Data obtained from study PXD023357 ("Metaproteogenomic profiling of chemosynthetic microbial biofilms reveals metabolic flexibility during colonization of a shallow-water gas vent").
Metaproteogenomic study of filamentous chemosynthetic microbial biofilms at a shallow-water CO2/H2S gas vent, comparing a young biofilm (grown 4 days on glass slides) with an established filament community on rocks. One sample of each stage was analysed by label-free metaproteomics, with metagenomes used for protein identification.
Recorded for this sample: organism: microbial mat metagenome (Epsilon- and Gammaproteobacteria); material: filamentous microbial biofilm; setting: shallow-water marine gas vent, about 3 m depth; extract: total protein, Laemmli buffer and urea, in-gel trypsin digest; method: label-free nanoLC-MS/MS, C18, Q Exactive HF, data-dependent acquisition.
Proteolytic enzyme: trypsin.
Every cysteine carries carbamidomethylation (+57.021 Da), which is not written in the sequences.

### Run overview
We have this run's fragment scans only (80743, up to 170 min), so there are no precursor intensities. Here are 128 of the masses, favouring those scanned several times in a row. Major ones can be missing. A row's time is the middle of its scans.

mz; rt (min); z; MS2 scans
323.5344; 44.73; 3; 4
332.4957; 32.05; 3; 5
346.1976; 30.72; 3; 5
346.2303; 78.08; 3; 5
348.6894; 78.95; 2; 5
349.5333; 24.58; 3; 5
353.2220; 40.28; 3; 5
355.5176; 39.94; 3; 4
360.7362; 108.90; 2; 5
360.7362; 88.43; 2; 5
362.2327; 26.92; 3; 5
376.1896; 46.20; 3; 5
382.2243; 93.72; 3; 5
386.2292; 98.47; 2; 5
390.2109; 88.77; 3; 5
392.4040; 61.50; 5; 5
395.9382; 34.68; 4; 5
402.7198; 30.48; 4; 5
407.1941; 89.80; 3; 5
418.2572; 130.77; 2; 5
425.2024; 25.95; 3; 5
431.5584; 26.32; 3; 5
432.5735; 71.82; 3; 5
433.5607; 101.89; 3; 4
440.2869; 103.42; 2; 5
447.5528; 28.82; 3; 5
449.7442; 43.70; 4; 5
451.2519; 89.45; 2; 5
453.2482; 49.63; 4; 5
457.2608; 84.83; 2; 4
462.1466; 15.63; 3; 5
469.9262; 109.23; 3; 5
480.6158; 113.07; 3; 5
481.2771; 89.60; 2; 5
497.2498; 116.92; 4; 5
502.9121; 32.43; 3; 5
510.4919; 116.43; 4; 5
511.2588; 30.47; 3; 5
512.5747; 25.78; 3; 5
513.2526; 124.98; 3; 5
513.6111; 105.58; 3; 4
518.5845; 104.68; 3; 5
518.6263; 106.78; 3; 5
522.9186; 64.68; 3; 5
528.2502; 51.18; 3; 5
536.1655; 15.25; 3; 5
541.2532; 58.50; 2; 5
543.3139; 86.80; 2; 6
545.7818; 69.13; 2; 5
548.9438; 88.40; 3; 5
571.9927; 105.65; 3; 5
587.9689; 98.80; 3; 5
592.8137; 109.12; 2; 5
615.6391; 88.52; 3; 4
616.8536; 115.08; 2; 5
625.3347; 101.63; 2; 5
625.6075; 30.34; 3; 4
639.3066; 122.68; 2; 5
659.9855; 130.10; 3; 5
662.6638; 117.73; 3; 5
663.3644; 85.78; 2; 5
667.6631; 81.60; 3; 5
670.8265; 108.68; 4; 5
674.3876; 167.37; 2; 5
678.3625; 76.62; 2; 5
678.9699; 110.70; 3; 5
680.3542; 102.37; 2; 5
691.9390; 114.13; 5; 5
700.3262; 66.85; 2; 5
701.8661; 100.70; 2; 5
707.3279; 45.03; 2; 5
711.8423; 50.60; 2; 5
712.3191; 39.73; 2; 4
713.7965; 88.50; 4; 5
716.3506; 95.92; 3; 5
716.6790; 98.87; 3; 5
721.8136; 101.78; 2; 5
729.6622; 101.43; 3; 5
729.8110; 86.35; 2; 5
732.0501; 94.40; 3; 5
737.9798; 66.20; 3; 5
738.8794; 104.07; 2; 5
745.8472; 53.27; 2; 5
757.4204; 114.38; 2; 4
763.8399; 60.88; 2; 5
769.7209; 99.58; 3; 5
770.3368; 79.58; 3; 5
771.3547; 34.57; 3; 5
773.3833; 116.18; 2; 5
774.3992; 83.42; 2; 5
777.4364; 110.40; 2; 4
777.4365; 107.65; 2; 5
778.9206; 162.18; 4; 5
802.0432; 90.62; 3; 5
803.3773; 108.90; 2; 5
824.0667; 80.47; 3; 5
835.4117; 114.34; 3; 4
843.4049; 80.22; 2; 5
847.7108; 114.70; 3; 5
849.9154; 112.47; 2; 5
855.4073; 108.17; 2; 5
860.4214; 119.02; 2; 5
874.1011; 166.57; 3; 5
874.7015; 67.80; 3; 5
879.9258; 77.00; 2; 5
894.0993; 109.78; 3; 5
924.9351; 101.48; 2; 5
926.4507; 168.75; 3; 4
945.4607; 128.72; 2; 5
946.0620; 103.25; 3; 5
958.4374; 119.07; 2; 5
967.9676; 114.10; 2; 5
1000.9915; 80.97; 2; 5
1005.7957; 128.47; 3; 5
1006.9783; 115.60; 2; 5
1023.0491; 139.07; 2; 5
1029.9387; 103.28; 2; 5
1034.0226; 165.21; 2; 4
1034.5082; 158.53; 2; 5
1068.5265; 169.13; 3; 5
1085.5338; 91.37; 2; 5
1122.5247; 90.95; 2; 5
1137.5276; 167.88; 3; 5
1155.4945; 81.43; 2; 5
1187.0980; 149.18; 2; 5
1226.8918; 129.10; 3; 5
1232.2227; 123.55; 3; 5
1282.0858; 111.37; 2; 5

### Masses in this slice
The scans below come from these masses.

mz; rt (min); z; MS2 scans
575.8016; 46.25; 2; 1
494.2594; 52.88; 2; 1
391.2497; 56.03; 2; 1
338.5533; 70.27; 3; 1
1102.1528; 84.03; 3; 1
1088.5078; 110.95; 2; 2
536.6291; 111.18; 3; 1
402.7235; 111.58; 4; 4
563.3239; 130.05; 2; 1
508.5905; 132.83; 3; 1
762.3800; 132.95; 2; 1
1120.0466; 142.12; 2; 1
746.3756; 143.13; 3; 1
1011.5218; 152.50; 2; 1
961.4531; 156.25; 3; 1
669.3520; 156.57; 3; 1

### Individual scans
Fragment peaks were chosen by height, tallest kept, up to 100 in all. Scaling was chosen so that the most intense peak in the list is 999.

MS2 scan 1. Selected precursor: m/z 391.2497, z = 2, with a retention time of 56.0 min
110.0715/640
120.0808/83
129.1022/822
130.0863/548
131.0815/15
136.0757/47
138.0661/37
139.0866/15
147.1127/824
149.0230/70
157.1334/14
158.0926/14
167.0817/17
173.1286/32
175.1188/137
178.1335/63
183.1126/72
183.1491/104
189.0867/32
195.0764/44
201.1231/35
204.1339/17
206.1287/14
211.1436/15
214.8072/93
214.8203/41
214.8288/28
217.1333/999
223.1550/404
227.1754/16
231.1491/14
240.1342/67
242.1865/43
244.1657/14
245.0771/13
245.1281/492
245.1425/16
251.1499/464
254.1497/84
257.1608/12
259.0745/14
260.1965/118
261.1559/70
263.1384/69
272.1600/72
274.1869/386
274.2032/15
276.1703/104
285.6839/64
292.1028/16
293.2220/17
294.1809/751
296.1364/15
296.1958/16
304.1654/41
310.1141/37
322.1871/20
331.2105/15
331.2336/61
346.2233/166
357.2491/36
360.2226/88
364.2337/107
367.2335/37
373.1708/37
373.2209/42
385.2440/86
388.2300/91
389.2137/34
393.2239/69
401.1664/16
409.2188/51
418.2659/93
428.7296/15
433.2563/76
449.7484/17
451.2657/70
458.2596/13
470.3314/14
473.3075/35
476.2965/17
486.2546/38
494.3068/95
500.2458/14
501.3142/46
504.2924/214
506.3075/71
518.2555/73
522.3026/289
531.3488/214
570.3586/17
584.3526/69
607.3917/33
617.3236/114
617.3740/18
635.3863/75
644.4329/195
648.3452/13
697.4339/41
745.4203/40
Fragment ions: immonium H = 110.07, y1-H2O = 129.10, y1-NH3 = 130.09, y1 = 147.11, y4-NH3++ = 201.12, b4-H2O++ = 217.13, a2 = 223.16, internal IL = 227.18, y2-H2O = 242.19, b2 = 251.15, internal LSA-H2O = 254.15, y2 = 260.20, internal LSA = 272.16, y3 = 331.23, b3-H2O = 346.22, b3 = 364.23, internal ILSA = 385.24, y4 = 418.27, b4-H2O = 433.26, b4 = 451.27, a5 = 494.31, b5-H2O = 504.29, b5 = 522.30, y5 = 531.35, a6 = 607.39, b6-H2O = 617.37, b6 = 635.39, y6 = 644.43
Putative IDs:
1) HILSALK: 45%
2) HILSAIK: 45%
The sequence fits with Ile and with Leu.

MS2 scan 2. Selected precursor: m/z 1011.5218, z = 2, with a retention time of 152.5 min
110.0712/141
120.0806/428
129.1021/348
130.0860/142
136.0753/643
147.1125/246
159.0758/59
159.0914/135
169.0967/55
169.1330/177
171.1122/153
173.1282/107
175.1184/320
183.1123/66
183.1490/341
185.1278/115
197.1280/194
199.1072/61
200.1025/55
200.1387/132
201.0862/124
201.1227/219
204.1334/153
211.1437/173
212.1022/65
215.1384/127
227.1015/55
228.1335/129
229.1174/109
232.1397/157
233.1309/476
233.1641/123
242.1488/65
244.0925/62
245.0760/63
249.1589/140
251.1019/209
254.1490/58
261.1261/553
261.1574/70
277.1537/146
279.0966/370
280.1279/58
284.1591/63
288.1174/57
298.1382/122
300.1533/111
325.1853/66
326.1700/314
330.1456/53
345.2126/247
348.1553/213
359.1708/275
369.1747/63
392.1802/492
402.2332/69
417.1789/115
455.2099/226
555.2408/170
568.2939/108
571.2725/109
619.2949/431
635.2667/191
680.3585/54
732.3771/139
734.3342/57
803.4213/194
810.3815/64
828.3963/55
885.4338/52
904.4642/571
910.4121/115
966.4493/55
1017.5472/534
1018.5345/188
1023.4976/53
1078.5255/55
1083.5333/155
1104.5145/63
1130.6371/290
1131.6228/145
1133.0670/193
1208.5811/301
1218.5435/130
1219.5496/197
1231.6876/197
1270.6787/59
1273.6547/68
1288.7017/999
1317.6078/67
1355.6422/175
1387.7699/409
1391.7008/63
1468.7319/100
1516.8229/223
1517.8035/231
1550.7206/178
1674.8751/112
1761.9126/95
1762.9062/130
Fragment ions: y1 = 175.12, b2-CH4SO = 197.13, internal GIG = 228.13, y2 = 232.14, a2 = 233.13, internal ALG = 242.15, b2 = 261.13, b3-CH4SO = 284.16, internal SAE = 288.12, internal AEV = 300.15, b3-H2O = 330.15, b3 = 348.16, b4-H2O = 417.18, b6-CH4SO = 571.27, y6 = 619.29, b6 = 635.27, y7 = 732.38, b7 = 734.33, y8 = 803.42, y9 = 904.46, y10 = 1017.55, y11 = 1130.64, y12 = 1231.69, y13-H2O = 1270.68, y13 = 1288.70, y14 = 1387.77, y15 = 1516.82, y17 = 1674.88, y18 = 1761.91, y18 13C = 1762.91
Putative IDs:
1) M(+15.99)LSSAEVGTLITALGCGIGR: 99%

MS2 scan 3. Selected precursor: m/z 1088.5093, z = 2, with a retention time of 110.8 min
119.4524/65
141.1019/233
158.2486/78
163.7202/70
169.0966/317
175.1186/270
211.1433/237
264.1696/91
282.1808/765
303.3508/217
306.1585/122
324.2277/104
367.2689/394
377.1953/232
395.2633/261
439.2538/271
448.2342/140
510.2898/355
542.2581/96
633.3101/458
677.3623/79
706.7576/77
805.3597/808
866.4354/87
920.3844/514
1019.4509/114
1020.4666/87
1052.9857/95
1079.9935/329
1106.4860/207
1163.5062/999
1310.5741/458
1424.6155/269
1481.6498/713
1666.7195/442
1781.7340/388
Fragment ions: no ion series assigned
Putative IDs: unidentified

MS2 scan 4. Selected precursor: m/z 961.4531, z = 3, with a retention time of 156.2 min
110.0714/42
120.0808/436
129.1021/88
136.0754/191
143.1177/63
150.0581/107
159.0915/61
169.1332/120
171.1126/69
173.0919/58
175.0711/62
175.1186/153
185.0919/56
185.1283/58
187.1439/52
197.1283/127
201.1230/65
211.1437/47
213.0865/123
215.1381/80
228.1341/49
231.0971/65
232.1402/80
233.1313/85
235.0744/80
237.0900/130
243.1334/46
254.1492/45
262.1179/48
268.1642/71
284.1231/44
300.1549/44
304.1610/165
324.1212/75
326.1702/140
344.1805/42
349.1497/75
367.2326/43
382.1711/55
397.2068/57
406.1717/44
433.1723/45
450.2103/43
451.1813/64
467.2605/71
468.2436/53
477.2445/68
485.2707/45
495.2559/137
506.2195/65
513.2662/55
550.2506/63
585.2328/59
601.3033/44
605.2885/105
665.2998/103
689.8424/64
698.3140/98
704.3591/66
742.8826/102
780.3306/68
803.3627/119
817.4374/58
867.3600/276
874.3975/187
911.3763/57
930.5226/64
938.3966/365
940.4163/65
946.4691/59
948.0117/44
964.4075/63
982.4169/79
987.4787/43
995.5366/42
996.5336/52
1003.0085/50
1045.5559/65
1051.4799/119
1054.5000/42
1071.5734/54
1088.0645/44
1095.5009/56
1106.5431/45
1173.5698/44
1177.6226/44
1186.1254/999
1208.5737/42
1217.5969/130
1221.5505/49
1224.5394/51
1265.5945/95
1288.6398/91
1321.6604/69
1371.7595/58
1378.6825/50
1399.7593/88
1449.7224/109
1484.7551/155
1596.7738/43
Fragment ions: immonium H = 110.07, immonium F = 120.08, y1 = 175.12, b2-H2O = 213.09, b2 = 231.10, y2 = 232.14, b3-H2O = 326.17, b3 = 344.18, b4-H2O = 397.21, y4 = 450.21, b5-H2O = 468.24, y6-CH4SO = 601.30, y6 = 665.30, b13++ = 689.84, y7 = 780.33, y8-CH4SO = 803.36, y8 = 867.36, b11 = 1208.57, y12-CH4SO = 1221.55, b12 = 1321.66, b13 = 1378.68, b14 = 1449.72, b15 = 1596.77
Putative IDs:
1) ETIAAEDILHDLGAFSMISSDSQAM(+15.99)GR with an M+1 precursor: 85%
2) ETIAAEDILHDLGAFSM(+15.99)ISSDSQAMGR with an M+1 precursor: 10%
These differ only in where the modification sits.

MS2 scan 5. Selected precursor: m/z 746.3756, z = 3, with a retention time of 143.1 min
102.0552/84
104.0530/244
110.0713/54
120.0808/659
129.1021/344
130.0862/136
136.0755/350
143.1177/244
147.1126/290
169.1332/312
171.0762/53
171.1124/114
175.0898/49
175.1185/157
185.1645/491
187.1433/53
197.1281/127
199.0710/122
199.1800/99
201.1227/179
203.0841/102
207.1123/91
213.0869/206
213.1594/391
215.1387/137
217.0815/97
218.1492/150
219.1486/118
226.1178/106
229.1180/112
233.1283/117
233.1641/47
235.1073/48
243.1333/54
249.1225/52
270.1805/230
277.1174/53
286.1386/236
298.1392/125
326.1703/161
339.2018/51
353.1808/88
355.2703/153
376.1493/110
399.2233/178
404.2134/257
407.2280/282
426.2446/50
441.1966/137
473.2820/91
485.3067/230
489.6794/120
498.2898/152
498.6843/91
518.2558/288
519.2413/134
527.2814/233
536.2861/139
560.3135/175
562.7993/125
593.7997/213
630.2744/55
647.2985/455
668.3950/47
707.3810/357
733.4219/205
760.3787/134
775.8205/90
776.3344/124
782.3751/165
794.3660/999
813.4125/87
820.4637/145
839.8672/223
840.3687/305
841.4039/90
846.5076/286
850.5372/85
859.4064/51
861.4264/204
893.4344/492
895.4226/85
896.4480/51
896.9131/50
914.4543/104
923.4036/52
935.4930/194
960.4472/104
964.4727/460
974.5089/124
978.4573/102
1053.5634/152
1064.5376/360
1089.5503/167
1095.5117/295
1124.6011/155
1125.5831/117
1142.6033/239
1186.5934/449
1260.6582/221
Fragment ions: no ion series assigned
Putative IDs: not identified

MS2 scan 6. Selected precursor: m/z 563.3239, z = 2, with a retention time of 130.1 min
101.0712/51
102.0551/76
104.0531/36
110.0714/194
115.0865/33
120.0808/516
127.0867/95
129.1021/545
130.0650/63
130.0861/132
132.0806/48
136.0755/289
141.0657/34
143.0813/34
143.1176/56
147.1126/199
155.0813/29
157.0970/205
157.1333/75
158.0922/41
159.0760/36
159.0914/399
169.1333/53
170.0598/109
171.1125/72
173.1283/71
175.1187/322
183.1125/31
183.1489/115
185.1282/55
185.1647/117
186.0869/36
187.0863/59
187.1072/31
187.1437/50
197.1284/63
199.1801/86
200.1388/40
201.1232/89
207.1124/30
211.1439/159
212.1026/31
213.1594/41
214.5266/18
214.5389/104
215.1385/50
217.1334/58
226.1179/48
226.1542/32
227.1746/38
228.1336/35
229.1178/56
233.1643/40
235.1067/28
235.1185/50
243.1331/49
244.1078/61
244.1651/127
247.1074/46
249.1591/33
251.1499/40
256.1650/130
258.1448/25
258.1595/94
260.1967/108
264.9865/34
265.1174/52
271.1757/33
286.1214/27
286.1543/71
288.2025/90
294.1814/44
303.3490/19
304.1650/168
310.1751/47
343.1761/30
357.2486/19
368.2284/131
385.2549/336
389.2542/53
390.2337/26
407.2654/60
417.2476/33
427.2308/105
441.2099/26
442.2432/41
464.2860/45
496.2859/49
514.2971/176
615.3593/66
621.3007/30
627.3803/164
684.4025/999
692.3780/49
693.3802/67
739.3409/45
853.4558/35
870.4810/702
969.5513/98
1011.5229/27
Fragment ions: immonium E = 102.06, a2 = 129.10, internal GI-CO = 143.12, b2 = 157.10, y1-NH3 = 158.09, immonium W = 159.09, internal GI = 171.11, y1 = 175.12, internal PL-CO = 183.15, internal PL = 211.14, internal IE-CO = 215.14, internal IE = 243.13, internal WG = 244.11, b3 = 256.17, internal VW-CO = 258.16, y2-NH3 = 271.18, internal VW = 286.15, y2 = 288.20, internal VWG = 343.18, y3-NH3 = 368.23, y3 = 385.25, y7-NH3++ = 427.23, b4 = 442.24, y4-H2O = 496.29, y4 = 514.30, y5 = 627.38, y6 = 684.40, y7-NH3 = 853.46, y7 = 870.48, y8 = 969.55
Putative IDs:
1) GVVWGIEPLR: 99%

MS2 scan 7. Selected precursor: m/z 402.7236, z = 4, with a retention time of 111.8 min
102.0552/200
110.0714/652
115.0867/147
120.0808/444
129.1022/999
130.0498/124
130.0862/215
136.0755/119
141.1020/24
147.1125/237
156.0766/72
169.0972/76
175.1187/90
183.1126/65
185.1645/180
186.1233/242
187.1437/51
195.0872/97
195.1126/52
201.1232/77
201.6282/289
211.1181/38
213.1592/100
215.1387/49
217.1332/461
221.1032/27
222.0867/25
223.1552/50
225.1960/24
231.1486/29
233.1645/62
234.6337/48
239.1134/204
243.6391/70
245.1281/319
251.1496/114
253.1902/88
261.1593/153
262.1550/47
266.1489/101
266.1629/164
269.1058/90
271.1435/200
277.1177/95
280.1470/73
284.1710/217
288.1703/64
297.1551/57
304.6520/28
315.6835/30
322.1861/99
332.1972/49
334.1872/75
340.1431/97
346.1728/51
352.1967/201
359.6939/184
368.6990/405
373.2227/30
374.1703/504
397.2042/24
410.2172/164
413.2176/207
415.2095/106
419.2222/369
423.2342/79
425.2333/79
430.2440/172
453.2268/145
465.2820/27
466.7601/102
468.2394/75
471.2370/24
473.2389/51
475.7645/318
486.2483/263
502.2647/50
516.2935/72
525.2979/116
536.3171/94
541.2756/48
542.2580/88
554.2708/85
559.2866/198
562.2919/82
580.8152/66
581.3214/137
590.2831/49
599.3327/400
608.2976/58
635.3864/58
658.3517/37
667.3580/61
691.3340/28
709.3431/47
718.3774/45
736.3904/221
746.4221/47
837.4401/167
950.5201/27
Fragment ions: immonium E = 102.06, immonium H = 110.07, immonium F = 120.08, y1-H2O = 129.10, y1-NH3 = 130.09, y1 = 147.11, b2-NH3 = 169.10, internal VL-CO = 185.16, b2 = 186.12, internal LT-CO = 187.14, internal TH-CO = 211.12, internal VL = 213.16, internal LT = 215.14, internal PF-CO = 217.13, internal TH-H2O = 221.10, internal HL-CO = 223.16, internal TH = 239.11, internal PF = 245.13, internal HL = 251.15, b3-NH3 = 266.15, y2-H2O = 266.16, internal MH = 269.11, b5-H2O++ = 271.14, internal FE = 277.12, b5++ = 280.15, y2 = 284.17, internal HLA = 322.19, internal LTH-H2O = 334.19, internal AMH = 340.14, internal LTH = 352.20, y6++ = 368.70, internal KPF = 373.22, internal PFE = 374.17, y7-H2O++ = 410.22, b4-NH3 = 413.22, y3 = 415.21, y7++ = 419.22, internal THLA = 423.23, b4 = 430.24, internal HLAM = 453.23, internal LTHL = 465.28, y8-H2O++ = 466.76, y4-H2O = 468.24, internal PFEV = 473.24, y8++ = 475.76, y4 = 486.25, internal KPFE = 502.26, y9-H2O++ = 516.29, y9++ = 525.30, b5-H2O = 541.28, b5-NH3 = 542.26, b5 = 559.29, y10-H2O++ = 580.82, y5 = 599.33, b6 = 658.35, y6 = 736.39, y7 = 837.44, y8 = 950.52
Putative IDs:
1) GKPFEVLTHLAMHK: 99%

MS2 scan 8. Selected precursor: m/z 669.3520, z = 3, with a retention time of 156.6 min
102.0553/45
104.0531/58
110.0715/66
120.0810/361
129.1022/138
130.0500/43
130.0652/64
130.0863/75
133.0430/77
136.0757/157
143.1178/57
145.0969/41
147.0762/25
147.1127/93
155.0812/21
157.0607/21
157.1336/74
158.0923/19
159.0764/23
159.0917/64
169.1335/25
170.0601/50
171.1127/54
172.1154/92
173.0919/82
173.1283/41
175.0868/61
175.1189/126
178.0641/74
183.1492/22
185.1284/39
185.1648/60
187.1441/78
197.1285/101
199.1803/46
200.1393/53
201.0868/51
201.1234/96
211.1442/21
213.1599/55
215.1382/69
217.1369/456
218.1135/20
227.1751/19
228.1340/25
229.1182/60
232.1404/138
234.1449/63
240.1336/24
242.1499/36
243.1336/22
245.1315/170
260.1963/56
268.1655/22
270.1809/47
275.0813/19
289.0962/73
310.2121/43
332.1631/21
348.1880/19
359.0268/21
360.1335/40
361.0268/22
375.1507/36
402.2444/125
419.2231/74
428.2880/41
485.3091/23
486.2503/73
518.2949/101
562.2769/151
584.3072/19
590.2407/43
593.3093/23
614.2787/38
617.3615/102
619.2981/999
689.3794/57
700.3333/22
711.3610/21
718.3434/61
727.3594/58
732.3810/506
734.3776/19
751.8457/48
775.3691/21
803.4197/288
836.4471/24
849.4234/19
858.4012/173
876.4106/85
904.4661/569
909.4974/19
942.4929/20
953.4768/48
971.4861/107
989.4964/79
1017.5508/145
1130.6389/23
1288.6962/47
Against scan 2, this peptide measures about 15.99 Da lighter. Shared peaks include that scan's y2, y6, y7, y8, y9, y10, y11 and y13. Moved by the same mass: scan 2's b2 to 245.13, b3 to 332.16, b7 to 718.34.
Fragment ions: immonium E = 102.06, immonium M = 104.05, immonium C(cam) = 133.04, internal LG-CO = 143.12, internal TA-CO = 145.10, internal TA-H2O = 155.08, internal AL-CO = 157.13, y1-NH3 = 158.09, internal SA = 159.08, internal LG = 171.11, internal TA = 173.09, internal LS-CO = 173.13, y1 = 175.12, internal AL = 185.13, internal TL-CO = 187.14, internal TL-H2O = 197.13, internal LI-CO = 199.18, internal AE = 201.09, internal LS = 201.12, internal TL = 215.14, a2 = 217.14, internal LI = 227.18, internal GIG = 228.13, internal EV = 229.12, y2 = 232.14, internal ALG = 242.15, b2 = 245.13, internal GCG = 275.08, b3 = 332.16, internal SSAE = 375.15, y4 = 402.24, y5 = 562.28, y6 = 619.30, b7-H2O = 700.33, b7 = 718.34, y7 = 732.38, b8 = 775.37, y8 = 803.42, b9-H2O = 858.40, b9 = 876.41, y9 = 904.47, b10-H2O = 971.49, b10 = 989.50, y10 = 1017.55, y11 = 1130.64, y13 = 1288.70
Putative IDs:
1) MLSSAEVGTLITALGCGIGR: 99%

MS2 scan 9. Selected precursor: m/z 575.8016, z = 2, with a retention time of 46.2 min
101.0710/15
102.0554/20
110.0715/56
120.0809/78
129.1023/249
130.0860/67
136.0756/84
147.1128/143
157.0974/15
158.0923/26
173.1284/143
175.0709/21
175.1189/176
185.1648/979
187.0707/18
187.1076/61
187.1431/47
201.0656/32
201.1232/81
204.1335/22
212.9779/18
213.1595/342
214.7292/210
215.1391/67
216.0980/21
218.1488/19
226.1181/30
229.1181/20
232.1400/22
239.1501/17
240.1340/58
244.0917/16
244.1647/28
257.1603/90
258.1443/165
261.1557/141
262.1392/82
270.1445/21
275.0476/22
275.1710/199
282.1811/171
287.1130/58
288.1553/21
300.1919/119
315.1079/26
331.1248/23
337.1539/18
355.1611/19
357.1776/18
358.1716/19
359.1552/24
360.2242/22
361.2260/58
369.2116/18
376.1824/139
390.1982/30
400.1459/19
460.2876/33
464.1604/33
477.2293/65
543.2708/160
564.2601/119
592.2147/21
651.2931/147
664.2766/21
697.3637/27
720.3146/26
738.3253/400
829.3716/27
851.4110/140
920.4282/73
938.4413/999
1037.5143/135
Fragment ions: immonium Q = 101.07, y1-H2O = 129.10, y1-NH3 = 130.09, y1 = 147.11, internal SL-CO = 173.13, internal SS = 175.07, a2 = 185.16, internal VS = 187.11, internal SL = 201.12, b2 = 213.16, internal DQ-CO = 216.10, internal DQ = 244.09, y2-H2O = 257.16, y2-NH3 = 258.14, internal SLS-H2O = 270.14, y2 = 275.17, b3-H2O = 282.18, internal SLS = 288.16, b3 = 300.19, internal SDQ = 331.12, y3 = 390.20, y4 = 477.23, y5 = 564.26, y6 = 651.29, y7-H2O = 720.31, y7 = 738.33, y8 = 851.41, y9-H2O = 920.43, y9 = 938.44, y10 = 1037.51
Putative IDs:
1) IVSLSSSSDQK: 99%

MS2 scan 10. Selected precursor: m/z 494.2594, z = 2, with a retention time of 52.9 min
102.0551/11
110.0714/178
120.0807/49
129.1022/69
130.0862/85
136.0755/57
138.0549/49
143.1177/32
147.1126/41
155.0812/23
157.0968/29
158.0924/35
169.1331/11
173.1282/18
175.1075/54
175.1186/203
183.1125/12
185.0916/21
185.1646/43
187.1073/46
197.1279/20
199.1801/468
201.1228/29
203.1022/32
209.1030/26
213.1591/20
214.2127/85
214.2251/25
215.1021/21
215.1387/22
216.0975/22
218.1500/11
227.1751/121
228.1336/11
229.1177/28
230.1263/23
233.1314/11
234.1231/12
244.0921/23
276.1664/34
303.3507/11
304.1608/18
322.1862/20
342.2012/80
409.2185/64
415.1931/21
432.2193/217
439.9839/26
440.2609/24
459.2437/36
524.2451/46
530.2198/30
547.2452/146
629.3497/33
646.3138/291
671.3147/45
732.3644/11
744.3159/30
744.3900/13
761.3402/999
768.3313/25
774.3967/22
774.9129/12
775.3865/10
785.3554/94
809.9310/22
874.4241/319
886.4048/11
Fragment ions: immonium E = 102.06, y1-NH3 = 158.09, y1 = 175.12, internal DV-CO = 187.11, a2 = 199.18, internal LD-CO = 201.12, internal DV = 215.10, internal DQ-CO = 216.10, b2 = 227.18, internal LD = 229.12, internal DQ = 244.09, y2 = 304.16, b3 = 342.20, y3-NH3 = 415.19, y3 = 432.22, y4-NH3 = 530.22, y4 = 547.25, y5 = 646.31, y6-NH3 = 744.32, y6 = 761.34, y7 = 874.42
Putative IDs:
1) ILDVDQER: 98%

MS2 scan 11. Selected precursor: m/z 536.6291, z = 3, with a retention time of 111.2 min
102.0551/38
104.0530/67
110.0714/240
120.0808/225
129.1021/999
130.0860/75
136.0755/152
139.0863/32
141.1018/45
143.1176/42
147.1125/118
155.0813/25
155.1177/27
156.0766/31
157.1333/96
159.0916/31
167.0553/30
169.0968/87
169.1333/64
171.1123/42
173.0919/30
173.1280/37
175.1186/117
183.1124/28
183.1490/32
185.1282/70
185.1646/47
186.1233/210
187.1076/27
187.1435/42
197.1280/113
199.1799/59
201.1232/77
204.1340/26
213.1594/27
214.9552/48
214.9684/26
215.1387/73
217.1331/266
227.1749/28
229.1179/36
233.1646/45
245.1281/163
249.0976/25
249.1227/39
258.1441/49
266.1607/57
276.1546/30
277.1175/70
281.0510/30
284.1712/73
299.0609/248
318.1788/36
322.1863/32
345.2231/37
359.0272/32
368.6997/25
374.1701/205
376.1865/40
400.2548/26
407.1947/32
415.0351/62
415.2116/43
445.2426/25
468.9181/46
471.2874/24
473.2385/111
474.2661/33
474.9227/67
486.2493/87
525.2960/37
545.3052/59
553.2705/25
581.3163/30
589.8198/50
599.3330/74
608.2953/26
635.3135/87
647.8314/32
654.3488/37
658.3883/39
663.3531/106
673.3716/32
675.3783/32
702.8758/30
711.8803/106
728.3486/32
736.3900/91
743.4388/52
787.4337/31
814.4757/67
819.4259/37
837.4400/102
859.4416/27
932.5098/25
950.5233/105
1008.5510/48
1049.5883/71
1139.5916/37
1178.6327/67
The same neutral mass as scan 7, at another charge. The peaks in common include that scan's y3, y4, y5, y6, y6++, y7, y8 and y9++.
Fragment ions: immonium E = 102.06, immonium M = 104.05, immonium H = 110.07, immonium F = 120.08, y1-H2O = 129.10, y1-NH3 = 130.09, y1 = 147.11, b2-NH3 = 169.10, b2 = 186.12, y2-H2O = 266.16, y2 = 284.17, internal HLA = 322.19, y6++ = 368.70, internal PFE = 374.17, internal FEV = 376.19, y3 = 415.21, internal PFEV = 473.24, y12+++ = 474.92, y4 = 486.25, y9++ = 525.30, y10++ = 589.82, y5 = 599.33, b12-NH3++ = 654.35, y11++ = 663.35, y12-H2O++ = 702.88, y12++ = 711.88, y6 = 736.39, y7-H2O = 819.43, y7 = 837.44, y8-H2O = 932.51, y8 = 950.52, y9 = 1049.59, y10 = 1178.63
Putative IDs:
1) GKPFEVLTHLAMHK: 99%

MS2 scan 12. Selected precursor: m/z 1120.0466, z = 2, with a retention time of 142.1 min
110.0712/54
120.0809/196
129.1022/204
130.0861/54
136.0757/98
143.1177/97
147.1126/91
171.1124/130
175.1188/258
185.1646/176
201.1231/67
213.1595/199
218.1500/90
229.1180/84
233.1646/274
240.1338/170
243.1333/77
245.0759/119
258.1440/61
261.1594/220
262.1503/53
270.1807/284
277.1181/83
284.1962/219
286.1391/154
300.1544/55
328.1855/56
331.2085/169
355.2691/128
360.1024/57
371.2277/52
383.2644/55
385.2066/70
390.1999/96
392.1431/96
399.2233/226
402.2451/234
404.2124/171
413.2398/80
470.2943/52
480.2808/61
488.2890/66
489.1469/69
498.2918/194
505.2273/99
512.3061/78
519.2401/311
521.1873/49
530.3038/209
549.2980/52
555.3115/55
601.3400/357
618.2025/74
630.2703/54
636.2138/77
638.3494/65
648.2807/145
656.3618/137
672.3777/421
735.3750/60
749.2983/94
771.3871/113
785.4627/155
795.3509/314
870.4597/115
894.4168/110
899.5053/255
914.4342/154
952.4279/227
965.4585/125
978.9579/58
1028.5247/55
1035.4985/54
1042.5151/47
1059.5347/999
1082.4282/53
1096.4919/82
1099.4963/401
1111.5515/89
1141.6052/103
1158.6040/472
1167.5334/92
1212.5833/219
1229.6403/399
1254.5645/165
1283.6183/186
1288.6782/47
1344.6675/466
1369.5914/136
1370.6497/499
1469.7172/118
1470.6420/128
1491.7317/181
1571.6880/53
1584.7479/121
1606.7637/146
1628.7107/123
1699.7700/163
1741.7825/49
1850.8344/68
Fragment ions: immonium F = 120.08, y1-H2O = 129.10, y1-NH3 = 130.09, y1 = 147.11, a2 = 185.16, y2-NH3 = 201.12, b2 = 213.16, y2 = 218.15, b3 = 270.18, a4 = 355.27, b4 = 383.26, y4 = 404.21, a5 = 470.29, b5-H2O = 480.28, b5 = 498.29, prec-NH3++ = 1111.55, y13 = 1369.59, y14 = 1470.64, y15 = 1571.69, y16 = 1628.71, y17 = 1741.78
Putative IDs:
1) VLGIDLGTTNSAM(+15.99)AVFDNGEAK: 90%

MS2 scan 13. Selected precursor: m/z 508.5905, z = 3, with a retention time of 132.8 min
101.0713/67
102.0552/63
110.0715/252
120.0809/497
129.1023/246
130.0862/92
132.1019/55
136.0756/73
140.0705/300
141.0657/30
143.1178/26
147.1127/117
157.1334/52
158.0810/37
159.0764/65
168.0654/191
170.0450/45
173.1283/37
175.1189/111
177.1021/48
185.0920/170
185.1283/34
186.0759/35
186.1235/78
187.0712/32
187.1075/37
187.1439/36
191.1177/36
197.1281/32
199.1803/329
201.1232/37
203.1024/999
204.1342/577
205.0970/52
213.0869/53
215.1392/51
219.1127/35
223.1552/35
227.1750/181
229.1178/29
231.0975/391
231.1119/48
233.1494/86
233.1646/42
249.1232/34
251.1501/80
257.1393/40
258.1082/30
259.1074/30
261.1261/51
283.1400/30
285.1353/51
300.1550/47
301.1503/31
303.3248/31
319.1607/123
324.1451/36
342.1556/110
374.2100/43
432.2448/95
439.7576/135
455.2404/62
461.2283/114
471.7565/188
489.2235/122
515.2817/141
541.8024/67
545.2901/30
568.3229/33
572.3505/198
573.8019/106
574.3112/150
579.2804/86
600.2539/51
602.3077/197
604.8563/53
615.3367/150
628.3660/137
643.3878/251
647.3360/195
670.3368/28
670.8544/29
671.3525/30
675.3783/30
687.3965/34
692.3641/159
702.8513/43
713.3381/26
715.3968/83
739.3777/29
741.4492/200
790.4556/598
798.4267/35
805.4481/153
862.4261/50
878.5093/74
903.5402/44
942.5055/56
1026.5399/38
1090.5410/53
Fragment ions: immonium H = 110.07, immonium F = 120.08, y1-H2O = 129.10, y1-NH3 = 130.09, y1 = 147.11, y2-H2O = 186.12, y2-NH3 = 187.11, a2 = 203.10, y2 = 204.13, b2-H2O = 213.09, b2 = 231.10, y3-H2O = 301.15, y3 = 319.16, internal GFH = 342.16, internal LIM(+15.99) = 374.21, y4 = 432.24, y8-CH4SO++ = 439.76, internal GFHL = 455.24, y8++ = 471.76, internal FGFH = 489.22, y5-CH4SO = 515.28, y10-CH4SO++ = 541.80, y9++ = 545.29, y10++ = 573.80, y5 = 579.28, y11-CH4SO++ = 615.34, y6-CH4SO = 628.37, y11++ = 647.34, y6 = 692.36, y12-H2O++ = 702.85, y7-CH4SO = 741.45, y7 = 805.45, y8-CH4SO = 878.51, y8 = 942.51
Putative IDs:
1) TQ(+0.98)FGFHLIM(+15.99)LDGK: 99%

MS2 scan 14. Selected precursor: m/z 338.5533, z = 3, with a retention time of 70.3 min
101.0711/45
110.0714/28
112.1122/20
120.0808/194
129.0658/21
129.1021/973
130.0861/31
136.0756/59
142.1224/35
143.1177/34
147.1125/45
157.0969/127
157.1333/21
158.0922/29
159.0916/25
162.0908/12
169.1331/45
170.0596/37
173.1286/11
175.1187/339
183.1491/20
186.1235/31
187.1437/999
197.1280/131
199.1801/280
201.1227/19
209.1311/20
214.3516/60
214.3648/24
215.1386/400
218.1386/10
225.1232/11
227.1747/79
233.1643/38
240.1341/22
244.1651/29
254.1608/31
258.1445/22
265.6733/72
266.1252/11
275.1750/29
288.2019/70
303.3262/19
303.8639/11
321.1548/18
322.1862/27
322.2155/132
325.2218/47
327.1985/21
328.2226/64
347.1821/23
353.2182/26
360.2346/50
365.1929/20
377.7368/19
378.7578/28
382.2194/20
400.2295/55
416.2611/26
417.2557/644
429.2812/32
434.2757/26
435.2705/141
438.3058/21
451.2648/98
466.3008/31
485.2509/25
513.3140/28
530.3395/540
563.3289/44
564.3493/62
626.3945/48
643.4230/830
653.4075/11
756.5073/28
Fragment ions: a2 = 129.10, b2 = 157.10, y1-NH3 = 158.09, internal VT-CO = 173.13, y1 = 175.12, internal GK = 186.12, internal TI-CO = 187.14, internal TI-H2O = 197.13, internal IL-CO = 199.18, internal VT = 201.12, y4++ = 209.13, internal TI = 215.14, internal IL = 227.17, b3-H2O = 240.13, b3 = 258.14, y5++ = 265.67, y6++ = 322.22, internal TIL = 328.22, b4-H2O = 353.22, y3 = 360.23, y7++ = 378.76, y4-NH3 = 400.23, y4 = 417.26, y8++ = 429.28, b5-H2O = 466.30, y5-NH3 = 513.31, y5 = 530.34, y6-NH3 = 626.39, y6 = 643.42, y7 = 756.51
Putative IDs:
1) GVTILIGGKR: 99%

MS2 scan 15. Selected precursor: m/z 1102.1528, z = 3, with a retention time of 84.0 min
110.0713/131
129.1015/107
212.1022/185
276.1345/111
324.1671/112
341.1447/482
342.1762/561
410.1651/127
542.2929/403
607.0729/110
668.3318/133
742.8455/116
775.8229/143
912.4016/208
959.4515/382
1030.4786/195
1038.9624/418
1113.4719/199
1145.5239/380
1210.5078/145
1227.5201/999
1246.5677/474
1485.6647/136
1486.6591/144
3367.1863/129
Fragment ions: no ion series assigned
Putative IDs: not identified

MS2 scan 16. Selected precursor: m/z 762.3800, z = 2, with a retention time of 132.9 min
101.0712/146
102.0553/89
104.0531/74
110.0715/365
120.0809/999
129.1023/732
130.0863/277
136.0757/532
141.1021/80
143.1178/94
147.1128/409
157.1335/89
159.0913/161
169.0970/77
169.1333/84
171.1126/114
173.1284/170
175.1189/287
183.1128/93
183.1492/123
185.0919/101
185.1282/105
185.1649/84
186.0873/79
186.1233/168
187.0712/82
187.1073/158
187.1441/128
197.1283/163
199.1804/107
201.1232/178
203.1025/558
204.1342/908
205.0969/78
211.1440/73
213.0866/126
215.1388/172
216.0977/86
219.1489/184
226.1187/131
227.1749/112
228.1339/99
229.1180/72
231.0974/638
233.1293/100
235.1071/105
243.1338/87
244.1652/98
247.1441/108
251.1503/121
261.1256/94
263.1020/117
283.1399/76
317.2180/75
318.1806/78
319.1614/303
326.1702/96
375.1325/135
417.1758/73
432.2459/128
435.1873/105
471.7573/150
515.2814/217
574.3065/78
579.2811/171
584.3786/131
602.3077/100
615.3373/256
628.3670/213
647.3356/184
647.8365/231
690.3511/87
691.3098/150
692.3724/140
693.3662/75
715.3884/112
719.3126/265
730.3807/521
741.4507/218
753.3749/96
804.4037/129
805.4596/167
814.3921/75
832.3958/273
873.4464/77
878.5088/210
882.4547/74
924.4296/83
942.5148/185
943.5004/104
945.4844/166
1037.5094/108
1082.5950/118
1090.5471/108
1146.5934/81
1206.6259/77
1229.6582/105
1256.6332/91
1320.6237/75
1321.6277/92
Same neutral mass as scan 13, in a different charge state and at about the same time. Recurring here: that scan's y2, y3, y4, y5, y6, y8, y8++ and y11++.
Fragment ions: immonium M = 104.05, immonium H = 110.07, immonium F = 120.08, y1-H2O = 129.10, y1-NH3 = 130.09, y1 = 147.11, y2-H2O = 186.12, y2-NH3 = 187.11, internal LI-CO = 199.18, internal LD-CO = 201.12, a2 = 203.10, y2 = 204.13, internal FG = 205.10, b2-H2O = 213.09, internal LI = 227.17, internal LD = 229.12, b2 = 231.10, internal HL = 251.15, internal IM(+15.99) = 261.13, y3 = 319.16, b4-H2O = 417.18, y4 = 432.25, b4 = 435.19, y8++ = 471.76, y5-CH4SO = 515.28, y5 = 579.28, y11-CH4SO++ = 615.34, y6-CH4SO = 628.37, y11++ = 647.34, y11++ 13C = 647.84, y6 = 692.37, b6 = 719.31, prec-CH4SO++ = 730.38, y7-CH4SO = 741.45, prec-H2O++ = 753.37, a7 = 804.40, b7-H2O = 814.39, b7 = 832.40, y8-CH4SO = 878.51, y8 = 942.51, b8 = 945.48, y10-CH4SO = 1082.60, y10 = 1146.59, b11-CH4SO = 1256.63, b11 = 1320.62, b11 13C = 1321.63
Putative IDs:
1) TQ(+0.98)FGFHLIM(+15.99)LDGK: 99%

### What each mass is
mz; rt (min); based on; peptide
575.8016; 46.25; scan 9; IVSLSSSSDQK
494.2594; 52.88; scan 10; ILDVDQER
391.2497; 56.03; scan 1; HILSALK (I or L uncertain)
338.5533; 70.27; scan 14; GVTILIGGKR
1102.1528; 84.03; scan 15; not assigned
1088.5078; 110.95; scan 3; not assigned
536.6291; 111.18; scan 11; GKPFEVLTHLAMHK
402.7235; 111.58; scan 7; GKPFEVLTHLAMHK
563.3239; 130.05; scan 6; GVVWGIEPLR
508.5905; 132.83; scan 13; TQ(+0.98)FGFHLIM(+15.99)LDGK
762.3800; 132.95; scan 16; TQ(+0.98)FGFHLIM(+15.99)LDGK
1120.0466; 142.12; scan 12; VLGIDLGTTNSAM(+15.99)AVFDNGEAK
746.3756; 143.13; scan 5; not assigned
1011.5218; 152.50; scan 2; M(+15.99)LSSAEVGTLITALGCGIGR
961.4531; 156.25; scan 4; ETIAAEDILHDLGAFSMISSDSQAM(+15.99)GR with an M+1 precursor (site uncertain)
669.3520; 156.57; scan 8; MLSSAEVGTLITALGCGIGR